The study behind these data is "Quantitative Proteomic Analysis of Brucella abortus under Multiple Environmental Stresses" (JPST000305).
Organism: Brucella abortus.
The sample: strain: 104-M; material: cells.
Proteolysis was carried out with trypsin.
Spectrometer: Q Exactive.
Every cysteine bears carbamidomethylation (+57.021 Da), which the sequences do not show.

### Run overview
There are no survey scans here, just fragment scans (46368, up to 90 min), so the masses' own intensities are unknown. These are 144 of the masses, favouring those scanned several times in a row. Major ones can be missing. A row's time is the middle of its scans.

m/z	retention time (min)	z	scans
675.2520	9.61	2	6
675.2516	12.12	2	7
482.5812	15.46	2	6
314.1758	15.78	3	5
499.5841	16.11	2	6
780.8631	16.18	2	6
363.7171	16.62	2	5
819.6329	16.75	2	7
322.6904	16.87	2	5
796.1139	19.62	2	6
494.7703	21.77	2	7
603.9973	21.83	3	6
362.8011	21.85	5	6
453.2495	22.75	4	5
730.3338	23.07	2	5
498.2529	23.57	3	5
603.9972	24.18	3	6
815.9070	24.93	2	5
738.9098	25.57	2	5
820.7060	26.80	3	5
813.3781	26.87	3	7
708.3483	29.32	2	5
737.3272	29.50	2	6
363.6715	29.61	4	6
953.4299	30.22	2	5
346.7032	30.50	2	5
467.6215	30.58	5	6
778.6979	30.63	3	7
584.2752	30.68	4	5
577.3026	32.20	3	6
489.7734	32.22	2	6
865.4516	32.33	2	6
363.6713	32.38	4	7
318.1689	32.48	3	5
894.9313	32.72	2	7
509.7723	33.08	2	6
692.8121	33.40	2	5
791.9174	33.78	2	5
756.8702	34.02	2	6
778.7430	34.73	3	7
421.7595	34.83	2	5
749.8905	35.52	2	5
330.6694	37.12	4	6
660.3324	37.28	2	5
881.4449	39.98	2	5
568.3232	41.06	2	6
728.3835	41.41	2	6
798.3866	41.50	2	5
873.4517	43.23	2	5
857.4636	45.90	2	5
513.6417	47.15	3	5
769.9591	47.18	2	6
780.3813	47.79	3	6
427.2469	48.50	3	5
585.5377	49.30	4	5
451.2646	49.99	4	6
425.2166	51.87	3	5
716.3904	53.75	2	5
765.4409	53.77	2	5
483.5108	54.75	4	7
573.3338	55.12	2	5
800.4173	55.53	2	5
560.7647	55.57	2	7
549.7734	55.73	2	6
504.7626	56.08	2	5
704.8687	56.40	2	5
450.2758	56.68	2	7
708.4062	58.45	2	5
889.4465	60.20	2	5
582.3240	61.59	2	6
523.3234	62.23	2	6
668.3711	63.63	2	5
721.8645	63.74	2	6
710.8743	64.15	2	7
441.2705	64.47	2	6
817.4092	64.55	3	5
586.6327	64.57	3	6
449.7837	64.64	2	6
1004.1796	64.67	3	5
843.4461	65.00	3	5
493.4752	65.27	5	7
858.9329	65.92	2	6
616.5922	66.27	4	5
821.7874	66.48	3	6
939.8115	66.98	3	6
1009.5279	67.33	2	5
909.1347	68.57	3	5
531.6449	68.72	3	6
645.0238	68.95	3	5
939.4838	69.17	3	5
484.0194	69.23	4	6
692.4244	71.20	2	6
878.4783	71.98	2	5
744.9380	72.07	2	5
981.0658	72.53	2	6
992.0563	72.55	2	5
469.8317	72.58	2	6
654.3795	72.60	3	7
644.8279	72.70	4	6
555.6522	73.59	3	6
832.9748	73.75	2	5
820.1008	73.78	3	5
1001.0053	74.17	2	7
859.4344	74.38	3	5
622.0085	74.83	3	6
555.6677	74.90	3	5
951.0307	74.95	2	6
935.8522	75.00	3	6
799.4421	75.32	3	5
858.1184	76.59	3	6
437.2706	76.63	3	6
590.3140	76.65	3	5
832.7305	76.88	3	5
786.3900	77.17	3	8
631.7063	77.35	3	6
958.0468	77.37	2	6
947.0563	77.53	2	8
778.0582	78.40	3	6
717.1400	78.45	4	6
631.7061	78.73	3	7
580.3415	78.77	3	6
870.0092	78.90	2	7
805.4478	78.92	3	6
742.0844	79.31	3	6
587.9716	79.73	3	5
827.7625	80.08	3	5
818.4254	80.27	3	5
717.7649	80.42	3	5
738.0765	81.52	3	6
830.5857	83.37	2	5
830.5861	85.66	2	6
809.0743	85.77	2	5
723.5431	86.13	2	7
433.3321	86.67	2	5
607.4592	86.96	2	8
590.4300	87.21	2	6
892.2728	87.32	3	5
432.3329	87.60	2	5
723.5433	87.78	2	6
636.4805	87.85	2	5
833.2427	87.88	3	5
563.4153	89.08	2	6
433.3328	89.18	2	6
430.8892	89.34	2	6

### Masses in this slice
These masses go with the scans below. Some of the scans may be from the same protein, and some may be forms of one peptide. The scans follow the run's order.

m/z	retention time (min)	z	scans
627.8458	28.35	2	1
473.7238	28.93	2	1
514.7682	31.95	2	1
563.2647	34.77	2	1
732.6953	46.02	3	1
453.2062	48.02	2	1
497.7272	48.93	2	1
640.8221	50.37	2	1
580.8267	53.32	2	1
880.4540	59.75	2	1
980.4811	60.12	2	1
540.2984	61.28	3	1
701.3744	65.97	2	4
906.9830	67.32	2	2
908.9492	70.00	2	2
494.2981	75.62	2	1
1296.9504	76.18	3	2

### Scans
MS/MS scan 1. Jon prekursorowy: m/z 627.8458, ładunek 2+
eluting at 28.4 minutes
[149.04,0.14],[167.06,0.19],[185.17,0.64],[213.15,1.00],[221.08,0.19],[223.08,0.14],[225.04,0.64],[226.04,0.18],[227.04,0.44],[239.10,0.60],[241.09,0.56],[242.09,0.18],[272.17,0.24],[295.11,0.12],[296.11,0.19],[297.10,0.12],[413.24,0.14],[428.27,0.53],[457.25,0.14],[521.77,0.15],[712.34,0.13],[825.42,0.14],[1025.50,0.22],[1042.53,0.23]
Annotation: 185.17 -> a_2, 272.17 -> y_2, 413.24 -> b_4, 428.27 -> y_3, 457.25 -> y_8++, 521.77 -> y_9++, 712.34 -> y_6-NH3, 825.42 -> y_7-NH3, 1025.50 -> y_9-NH3, 1042.53 -> y_9
Rank 1: VIEALGEDRPR 0.99
Protein: Transcriptional regulator PcaR, hypothetical (BruAb2_0587, Q578D2)

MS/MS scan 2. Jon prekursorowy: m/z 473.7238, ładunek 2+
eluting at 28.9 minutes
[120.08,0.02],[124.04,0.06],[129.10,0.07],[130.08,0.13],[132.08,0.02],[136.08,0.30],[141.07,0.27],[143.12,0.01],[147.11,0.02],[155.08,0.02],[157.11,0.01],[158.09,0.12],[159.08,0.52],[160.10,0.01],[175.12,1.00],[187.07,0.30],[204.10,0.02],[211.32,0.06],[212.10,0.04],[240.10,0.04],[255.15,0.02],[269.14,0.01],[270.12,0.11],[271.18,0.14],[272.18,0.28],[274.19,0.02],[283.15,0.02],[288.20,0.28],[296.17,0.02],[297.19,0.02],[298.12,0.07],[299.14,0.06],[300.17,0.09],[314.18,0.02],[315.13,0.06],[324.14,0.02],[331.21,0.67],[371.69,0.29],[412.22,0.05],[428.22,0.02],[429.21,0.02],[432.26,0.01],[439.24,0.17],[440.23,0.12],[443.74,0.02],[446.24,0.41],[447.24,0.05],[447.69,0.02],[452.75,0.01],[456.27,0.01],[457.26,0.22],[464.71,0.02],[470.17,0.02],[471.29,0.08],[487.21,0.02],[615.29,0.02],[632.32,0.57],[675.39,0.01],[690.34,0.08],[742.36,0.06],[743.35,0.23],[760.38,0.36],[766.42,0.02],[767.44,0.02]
Annotation: 157.11 -> y_1-H2O, 158.09 -> y_1-NH3, 175.12 -> y_1, 187.07 -> b_2, 274.19 -> y_2, 314.18 -> y_3-NH3, 315.13 -> b_3, 331.21 -> y_3, 371.69 -> y_6-H2O++, 428.22 -> y_4-H2O, 429.21 -> y_4-NH3, 446.24 -> y_4, 464.71 -> parent-H2O++, 615.29 -> y_5-NH3, 632.32 -> y_5, 742.36 -> y_6-H2O, 743.35 -> y_6-NH3, 760.38 -> y_6
Rank 1: GEQWDGVR 0.99
Protein: EVE domain-containing protein (BruAb1_1868, Q57B04)

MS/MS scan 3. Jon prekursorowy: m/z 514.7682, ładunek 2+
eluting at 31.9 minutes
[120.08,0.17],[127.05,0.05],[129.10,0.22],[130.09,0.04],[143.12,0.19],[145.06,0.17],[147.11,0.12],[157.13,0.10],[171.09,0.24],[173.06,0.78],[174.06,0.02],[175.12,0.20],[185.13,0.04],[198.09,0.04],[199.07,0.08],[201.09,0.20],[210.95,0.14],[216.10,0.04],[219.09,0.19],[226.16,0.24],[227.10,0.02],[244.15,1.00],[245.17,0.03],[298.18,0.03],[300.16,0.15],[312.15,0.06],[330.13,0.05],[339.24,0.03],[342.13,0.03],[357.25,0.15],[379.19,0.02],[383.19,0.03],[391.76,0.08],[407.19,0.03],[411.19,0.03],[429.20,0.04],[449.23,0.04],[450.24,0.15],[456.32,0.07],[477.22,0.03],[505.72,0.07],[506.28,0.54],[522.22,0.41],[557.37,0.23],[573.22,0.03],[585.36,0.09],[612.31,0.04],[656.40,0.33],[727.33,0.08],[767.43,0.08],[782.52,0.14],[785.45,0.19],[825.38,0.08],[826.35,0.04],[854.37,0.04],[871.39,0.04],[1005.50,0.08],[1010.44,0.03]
Annotation: 129.10 -> y_1-H2O, 130.09 -> y_1-NH3, 145.06 -> a_2, 147.11 -> y_1, 216.10 -> a_3, 226.16 -> y_2-H2O, 339.24 -> y_3-H2O, 357.25 -> y_3, 456.32 -> y_4, 573.22 -> b_6, 585.36 -> y_5, 656.40 -> y_6, 767.43 -> y_7-H2O, 785.45 -> y_7
Rank 1: DGAEAEVLPK 0.99
Protein: Lipoprotein (BruAb1_1895, Q57AX9)

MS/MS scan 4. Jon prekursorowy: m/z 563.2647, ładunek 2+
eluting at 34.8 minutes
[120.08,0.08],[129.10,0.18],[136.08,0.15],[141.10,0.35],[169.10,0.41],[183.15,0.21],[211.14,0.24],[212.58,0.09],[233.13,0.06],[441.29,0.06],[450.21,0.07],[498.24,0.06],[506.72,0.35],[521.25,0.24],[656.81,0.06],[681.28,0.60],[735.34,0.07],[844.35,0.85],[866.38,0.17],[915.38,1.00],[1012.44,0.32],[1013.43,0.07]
Annotation: 136.08 -> Y immonium, 141.10 -> int(PA-CO), 169.10 -> int(PA), 183.15 -> a_2, 211.14 -> b_2, 450.21 -> y_4, 506.72 -> y_9++, 521.25 -> y_5, 681.28 -> y_6, 844.35 -> y_7, 915.38 -> y_8, 1012.44 -> y_9
Rank 1: LPAYCASMGR 0.99
Protein: Transcriptional regulator PcaR, hypothetical (BruAb2_0587, Q578D2)

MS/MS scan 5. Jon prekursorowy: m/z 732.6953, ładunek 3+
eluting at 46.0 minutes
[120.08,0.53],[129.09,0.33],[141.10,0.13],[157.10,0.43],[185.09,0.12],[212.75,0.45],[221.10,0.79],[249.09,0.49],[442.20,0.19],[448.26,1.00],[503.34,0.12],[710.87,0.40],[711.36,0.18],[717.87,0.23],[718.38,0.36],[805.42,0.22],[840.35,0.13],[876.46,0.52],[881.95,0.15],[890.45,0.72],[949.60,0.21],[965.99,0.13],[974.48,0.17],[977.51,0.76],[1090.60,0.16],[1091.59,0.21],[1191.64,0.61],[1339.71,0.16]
Annotation: 120.08 -> F immonium, 185.09 -> b_2-CH4SO, 221.10 -> a_2, 249.09 -> b_2, 442.20 -> int(PTNE), 448.26 -> y_4, 711.36 -> parent-CH4SO+++, 805.42 -> y_7, 840.35 -> b_8-H2O, 876.46 -> y_8, 881.95 -> y_16-NH3++, 890.45 -> y_16++, 965.99 -> y_18-NH3++, 974.48 -> y_18++, 977.51 -> y_9, 1090.60 -> y_10, 1191.64 -> y_11
Rank 1: M(+15.99)TPAPTNEFTITANDKPGFK 0.90
Protein: Lipoprotein (BruAb1_1895, Q57AX9)

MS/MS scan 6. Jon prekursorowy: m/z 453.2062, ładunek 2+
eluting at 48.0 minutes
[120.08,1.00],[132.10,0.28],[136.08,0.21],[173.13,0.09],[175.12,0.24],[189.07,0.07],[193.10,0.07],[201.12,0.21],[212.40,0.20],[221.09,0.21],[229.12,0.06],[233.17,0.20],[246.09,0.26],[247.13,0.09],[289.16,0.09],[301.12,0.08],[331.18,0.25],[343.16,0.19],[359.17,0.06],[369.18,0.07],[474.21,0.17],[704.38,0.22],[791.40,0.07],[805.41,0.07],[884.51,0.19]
Annotation: 132.10 -> y_1, 189.07 -> b_2, 229.12 -> y_2-H2O, 246.09 -> b_3, 247.13 -> y_2, 301.12 -> int(DAN), 331.18 -> a_4, 343.16 -> y_3-H2O, 359.17 -> b_4, 474.21 -> b_5
Rank 1: MGGLDANDI 0.99
Protein: EVE domain-containing protein (BruAb1_1868, Q57B04)

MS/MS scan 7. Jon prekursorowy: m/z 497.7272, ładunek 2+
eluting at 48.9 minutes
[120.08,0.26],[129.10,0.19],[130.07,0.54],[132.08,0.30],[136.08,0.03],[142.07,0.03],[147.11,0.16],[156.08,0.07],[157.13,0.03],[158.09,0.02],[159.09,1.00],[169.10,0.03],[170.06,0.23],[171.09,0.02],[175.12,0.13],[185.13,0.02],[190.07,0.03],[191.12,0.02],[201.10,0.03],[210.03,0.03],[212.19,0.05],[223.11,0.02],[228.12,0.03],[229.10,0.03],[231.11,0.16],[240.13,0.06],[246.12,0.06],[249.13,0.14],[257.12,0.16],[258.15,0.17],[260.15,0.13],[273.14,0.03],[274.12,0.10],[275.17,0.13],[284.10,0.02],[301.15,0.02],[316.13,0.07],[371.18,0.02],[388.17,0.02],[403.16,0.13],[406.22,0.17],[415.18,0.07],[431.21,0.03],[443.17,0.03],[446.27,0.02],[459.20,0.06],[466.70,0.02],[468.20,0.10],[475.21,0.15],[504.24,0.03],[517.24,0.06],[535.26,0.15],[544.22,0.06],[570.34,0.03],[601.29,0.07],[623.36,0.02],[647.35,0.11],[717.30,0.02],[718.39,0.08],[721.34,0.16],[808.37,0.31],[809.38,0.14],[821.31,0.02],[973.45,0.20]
Annotation: 129.10 -> y_1-H2O, 147.11 -> y_1, 159.09 -> W immonium, 246.12 -> a_2, 258.15 -> y_2-NH3, 274.12 -> b_2, 275.17 -> y_2, 403.16 -> int(SWE), 406.22 -> y_3, 517.24 -> y_4-H2O, 535.26 -> y_4, 721.34 -> y_5, 808.37 -> y_6
Rank 1: WSWEMQK 0.99
Protein: EVE domain-containing protein (BruAb1_1868, Q57B04)

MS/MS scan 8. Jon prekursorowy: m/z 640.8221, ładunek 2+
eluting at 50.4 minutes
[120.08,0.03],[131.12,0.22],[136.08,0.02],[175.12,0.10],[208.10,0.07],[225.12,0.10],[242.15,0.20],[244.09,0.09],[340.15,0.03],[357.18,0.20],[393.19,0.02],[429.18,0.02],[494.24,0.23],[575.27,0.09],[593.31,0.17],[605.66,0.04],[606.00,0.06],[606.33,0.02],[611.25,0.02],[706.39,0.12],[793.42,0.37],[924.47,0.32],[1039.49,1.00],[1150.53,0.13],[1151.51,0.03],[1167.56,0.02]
Annotation: 175.12 -> y_1, 225.12 -> b_2-NH3, 242.15 -> b_2, 244.09 -> int(QD), 340.15 -> b_3-NH3, 357.18 -> b_3, 393.19 -> y_3, 494.24 -> y_4, 575.27 -> y_10-H2O++, 593.31 -> y_5, 706.39 -> y_6, 793.42 -> y_7, 924.47 -> y_8, 1039.49 -> y_9, 1150.53 -> y_10-NH3, 1167.56 -> y_10
Rank 1: LQDMSLVTSMR 0.99
Protein: EVE domain-containing protein (BruAb1_1868, Q57B04)

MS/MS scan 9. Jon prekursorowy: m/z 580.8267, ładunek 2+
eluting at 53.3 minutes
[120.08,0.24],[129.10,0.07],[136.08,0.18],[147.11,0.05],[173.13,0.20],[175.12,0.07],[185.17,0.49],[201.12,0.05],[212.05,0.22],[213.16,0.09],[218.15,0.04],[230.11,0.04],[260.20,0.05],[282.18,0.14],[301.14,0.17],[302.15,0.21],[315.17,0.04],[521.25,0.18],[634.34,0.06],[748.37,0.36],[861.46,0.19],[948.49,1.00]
Annotation: 173.13 -> int(IS-CO), 175.12 -> y_1, 185.17 -> a_2, 201.12 -> int(IS), 213.16 -> b_2, 282.18 -> b_3-H2O, 302.15 -> y_3-NH3, 315.17 -> int(SIN), 521.25 -> y_5, 634.34 -> y_6, 748.37 -> y_7, 861.46 -> y_8, 948.49 -> y_9
Rank 1: VISINLMAGSR 0.99
Protein: Transcriptional regulator PcaR, hypothetical (BruAb2_0587, Q578D2)

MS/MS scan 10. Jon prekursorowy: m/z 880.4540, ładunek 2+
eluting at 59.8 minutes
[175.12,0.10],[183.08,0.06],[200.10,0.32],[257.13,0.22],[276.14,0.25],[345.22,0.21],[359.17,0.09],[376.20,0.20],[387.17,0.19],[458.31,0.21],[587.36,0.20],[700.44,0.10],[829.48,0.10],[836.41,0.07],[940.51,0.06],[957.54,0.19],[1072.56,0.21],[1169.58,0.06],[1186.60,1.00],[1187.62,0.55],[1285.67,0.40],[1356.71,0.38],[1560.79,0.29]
Annotation: 175.12 -> y_1, 183.08 -> b_2-NH3, 200.10 -> b_2, 257.13 -> b_3, 276.14 -> int(GFA), 345.22 -> y_3, 387.17 -> b_4-NH3, 458.31 -> y_4, 587.36 -> y_5, 700.44 -> y_6, 829.48 -> y_7, 836.41 -> y_15-NH3++, 940.51 -> y_8-NH3, 957.54 -> y_8, 1072.56 -> y_9, 1169.58 -> y_10-NH3, 1186.60 -> y_10, 1285.67 -> y_11, 1356.71 -> y_12, 1560.79 -> y_14
Rank 1: AQGFAVNDQELELGLR 0.99
Protein: Transcriptional regulator PcaR, hypothetical (BruAb2_0587, Q578D2)

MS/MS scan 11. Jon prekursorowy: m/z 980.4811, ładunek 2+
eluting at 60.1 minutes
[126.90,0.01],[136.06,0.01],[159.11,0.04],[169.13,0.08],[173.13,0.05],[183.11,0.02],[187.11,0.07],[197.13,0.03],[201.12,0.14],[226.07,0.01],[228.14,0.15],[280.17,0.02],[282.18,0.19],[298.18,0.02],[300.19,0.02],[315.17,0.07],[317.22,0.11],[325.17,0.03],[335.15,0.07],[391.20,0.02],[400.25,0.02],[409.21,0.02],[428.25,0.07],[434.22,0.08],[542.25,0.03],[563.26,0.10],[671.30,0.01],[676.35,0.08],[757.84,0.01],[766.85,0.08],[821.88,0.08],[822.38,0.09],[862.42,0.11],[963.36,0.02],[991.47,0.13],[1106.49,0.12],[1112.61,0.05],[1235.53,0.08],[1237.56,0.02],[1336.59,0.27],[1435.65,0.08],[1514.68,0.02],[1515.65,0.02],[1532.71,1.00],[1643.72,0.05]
Annotation: 159.11 -> int(SV-CO), 169.13 -> int(PV-CO), 173.13 -> a_2, 183.11 -> b_2-H2O, 187.11 -> int(SV), 197.13 -> int(PV), 201.12 -> b_2, 228.14 -> int(VQ), 280.17 -> int(PVT-H2O), 282.18 -> b_3-H2O, 298.18 -> int(PVT), 300.19 -> b_3, 315.17 -> int(SVQ), 335.15 -> y_2, 400.25 -> a_4, 428.25 -> b_4, 434.22 -> y_3, 542.25 -> int(PVTED), 563.26 -> y_4, 676.35 -> y_5, 766.85 -> y_12++, 821.88 -> y_13-H2O++, 822.38 -> y_13-NH3++, 862.42 -> y_6, 991.47 -> y_7, 1106.49 -> y_8, 1235.53 -> y_9, 1336.59 -> y_10, 1435.65 -> y_11, 1532.71 -> y_12
Rank 1: LSVQPVTEDEWIEVCR 0.99
Protein: EVE domain-containing protein (BruAb1_1868, Q57B04)

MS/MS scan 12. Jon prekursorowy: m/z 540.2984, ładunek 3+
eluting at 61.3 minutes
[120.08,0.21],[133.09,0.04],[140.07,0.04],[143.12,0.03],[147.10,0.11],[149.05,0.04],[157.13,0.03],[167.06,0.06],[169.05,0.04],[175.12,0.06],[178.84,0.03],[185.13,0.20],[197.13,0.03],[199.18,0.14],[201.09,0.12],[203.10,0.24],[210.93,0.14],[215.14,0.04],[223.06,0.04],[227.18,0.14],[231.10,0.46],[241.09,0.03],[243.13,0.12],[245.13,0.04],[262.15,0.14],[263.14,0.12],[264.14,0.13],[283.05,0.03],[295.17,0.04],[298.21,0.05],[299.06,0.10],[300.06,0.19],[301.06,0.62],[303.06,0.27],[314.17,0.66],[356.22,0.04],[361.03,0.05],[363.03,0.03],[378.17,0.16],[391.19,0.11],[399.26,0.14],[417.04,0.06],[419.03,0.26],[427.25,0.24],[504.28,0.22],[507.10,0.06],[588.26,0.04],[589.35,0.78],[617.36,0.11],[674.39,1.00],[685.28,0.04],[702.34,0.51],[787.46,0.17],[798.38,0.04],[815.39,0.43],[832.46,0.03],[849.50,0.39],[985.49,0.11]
Annotation: nothing assigned
Rank 1: unassigned

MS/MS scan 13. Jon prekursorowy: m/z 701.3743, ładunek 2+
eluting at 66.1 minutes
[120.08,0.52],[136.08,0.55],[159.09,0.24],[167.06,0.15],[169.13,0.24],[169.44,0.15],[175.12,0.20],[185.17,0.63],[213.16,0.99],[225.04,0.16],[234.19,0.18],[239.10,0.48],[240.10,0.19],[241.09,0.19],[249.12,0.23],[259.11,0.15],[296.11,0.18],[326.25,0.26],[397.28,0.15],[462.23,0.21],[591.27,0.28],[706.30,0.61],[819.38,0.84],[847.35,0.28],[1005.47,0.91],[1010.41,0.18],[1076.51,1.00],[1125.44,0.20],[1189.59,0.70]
Annotation: 159.09 -> W immonium, 175.12 -> y_1, 185.17 -> a_2, 213.16 -> b_2, 326.25 -> b_3, 397.28 -> b_4, 462.23 -> y_4, 591.27 -> y_5, 706.30 -> y_6, 819.38 -> y_7, 1005.47 -> y_8, 1076.51 -> y_9, 1189.59 -> y_10
Rank 1: VLLAWLDESEAR 0.99
Protein: Transcriptional regulator PcaR, hypothetical (BruAb2_0587, Q578D2)

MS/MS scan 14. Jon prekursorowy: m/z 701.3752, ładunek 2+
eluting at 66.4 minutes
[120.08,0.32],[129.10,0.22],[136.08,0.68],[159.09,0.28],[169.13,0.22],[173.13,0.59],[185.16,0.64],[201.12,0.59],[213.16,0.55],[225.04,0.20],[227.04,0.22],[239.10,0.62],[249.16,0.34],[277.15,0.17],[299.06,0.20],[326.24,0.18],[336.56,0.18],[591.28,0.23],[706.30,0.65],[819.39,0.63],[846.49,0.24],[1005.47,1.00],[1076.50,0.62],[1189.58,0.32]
Same precursor as scan 13 and at about the same time. Shared peaks include that scan's b_2, b_3, y_5, y_6, y_7, y_8, y_9 and y_10.
Annotation: 159.09 -> W immonium, 185.16 -> a_2, 213.16 -> b_2, 326.24 -> b_3, 591.28 -> y_5, 706.30 -> y_6, 819.39 -> y_7, 1005.47 -> y_8, 1076.50 -> y_9, 1189.58 -> y_10
Rank 1: VLLAWLDESEAR 0.99
Protein: Transcriptional regulator PcaR, hypothetical (BruAb2_0587, Q578D2)

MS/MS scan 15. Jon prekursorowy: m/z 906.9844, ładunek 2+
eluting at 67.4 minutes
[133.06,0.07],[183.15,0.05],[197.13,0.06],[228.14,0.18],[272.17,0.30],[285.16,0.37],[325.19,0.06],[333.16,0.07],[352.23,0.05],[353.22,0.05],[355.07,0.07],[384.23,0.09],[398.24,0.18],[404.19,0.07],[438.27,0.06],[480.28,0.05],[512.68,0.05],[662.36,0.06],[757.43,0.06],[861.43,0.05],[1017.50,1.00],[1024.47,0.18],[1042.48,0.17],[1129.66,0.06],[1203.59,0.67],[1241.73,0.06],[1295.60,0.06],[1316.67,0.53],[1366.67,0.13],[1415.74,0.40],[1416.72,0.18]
Annotation: 228.14 -> b_2, 285.16 -> b_3, 384.23 -> int(NGIV), 398.24 -> b_4, 480.28 -> b_5-NH3, 662.36 -> y_6, 1017.50 -> y_9, 1203.59 -> y_10, 1316.67 -> y_11, 1415.74 -> y_12
Rank 1: LNGIVIWPEEGVARPY 0.90
Protein: Lipoprotein (BruAb1_1895, Q57AX9)

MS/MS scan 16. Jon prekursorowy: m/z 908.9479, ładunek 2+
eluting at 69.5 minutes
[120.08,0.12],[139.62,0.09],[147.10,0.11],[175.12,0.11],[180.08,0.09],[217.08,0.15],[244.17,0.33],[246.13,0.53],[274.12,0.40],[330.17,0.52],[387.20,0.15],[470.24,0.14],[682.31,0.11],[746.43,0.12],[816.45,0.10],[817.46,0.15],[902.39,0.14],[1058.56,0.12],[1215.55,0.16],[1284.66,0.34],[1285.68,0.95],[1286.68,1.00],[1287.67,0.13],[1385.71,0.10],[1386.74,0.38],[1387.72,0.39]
Annotation: 246.13 -> a_2, 274.12 -> b_2, 387.20 -> b_3, 470.24 -> b_4-H2O, 682.31 -> y_6, 902.39 -> y_8, 1215.55 -> y_11
Rank 1: CLLTLAELGYAEYDGK via the M+1 peak 0.90
Protein: Transcriptional regulator PcaR, hypothetical (BruAb2_0587, Q578D2)

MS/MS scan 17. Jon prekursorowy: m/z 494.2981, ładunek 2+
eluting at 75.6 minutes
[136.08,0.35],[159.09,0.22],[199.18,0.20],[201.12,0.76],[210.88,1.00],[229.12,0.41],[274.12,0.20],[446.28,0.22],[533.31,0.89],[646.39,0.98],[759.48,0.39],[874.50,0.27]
Annotation: 159.09 -> W immonium, 201.12 -> a_2, 229.12 -> b_2, 274.12 -> int(SW), 446.28 -> y_3, 533.31 -> y_4, 646.39 -> y_5, 759.48 -> y_6, 874.50 -> y_7
Rank 1: LDILSWLK 0.99
Protein: Transcriptional regulator, ArsR family (BruAb2_0330, Q579C3)

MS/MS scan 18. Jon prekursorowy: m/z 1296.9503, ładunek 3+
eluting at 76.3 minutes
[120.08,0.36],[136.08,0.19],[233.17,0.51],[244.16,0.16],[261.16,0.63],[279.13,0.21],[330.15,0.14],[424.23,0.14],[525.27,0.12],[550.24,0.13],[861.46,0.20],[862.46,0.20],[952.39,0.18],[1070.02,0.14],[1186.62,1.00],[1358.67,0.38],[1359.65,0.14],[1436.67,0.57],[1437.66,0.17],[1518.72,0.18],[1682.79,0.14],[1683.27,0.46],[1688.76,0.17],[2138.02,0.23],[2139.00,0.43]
Annotation: nothing assigned
Rank 1: no peptide assigned

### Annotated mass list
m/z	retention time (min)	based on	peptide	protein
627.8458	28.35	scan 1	VIEALGEDRPR	Transcriptional regulator PcaR, hypothetical (Q578D2)
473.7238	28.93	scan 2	GEQWDGVR	EVE domain-containing protein (Q57B04)
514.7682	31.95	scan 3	DGAEAEVLPK	Lipoprotein (Q57AX9)
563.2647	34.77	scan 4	LPAYCASMGR	Transcriptional regulator PcaR, hypothetical (Q578D2)
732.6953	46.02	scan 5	M(+15.99)TPAPTNEFTITANDKPGFK	Lipoprotein (Q57AX9)
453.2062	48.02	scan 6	MGGLDANDI	EVE domain-containing protein (Q57B04)
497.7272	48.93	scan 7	WSWEMQK	EVE domain-containing protein (Q57B04)
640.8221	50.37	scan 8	LQDMSLVTSMR	EVE domain-containing protein (Q57B04)
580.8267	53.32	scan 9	VISINLMAGSR	Transcriptional regulator PcaR, hypothetical (Q578D2)
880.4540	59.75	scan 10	AQGFAVNDQELELGLR	Transcriptional regulator PcaR, hypothetical (Q578D2)
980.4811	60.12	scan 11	LSVQPVTEDEWIEVCR	EVE domain-containing protein (Q57B04)
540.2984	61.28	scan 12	not assigned	-
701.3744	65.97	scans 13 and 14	VLLAWLDESEAR	Transcriptional regulator PcaR, hypothetical (Q578D2)
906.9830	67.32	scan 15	LNGIVIWPEEGVARPY	Lipoprotein (Q57AX9)
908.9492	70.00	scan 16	CLLTLAELGYAEYDGK via the M+1 peak	Transcriptional regulator PcaR, hypothetical (Q578D2)
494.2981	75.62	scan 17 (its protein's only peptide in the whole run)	LDILSWLK	Transcriptional regulator, ArsR family (Q579C3) (rests on one peptide)
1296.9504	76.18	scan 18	not assigned	-

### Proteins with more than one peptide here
- Scans 1, 4, 9, 10, 13, 14 and 16: 6 peptides of Transcriptional regulator PcaR, hypothetical (BruAb2_0587, Q578D2). These scans cover residues 16-26, 46-61, 122-154 and 185-200 of its 256 residues.
- Scans 2, 6, 7, 8 and 11: 5 peptides of EVE domain-containing protein (BruAb1_1868, Q57B04). These scans cover residues 13-19, 25-32 and 107-142 of its 142 residues.
- Scans 3, 5 and 15: 3 peptides of Lipoprotein (BruAb1_1895, Q57AX9). These scans cover residues 57-92 and 124-133 of its 180 residues.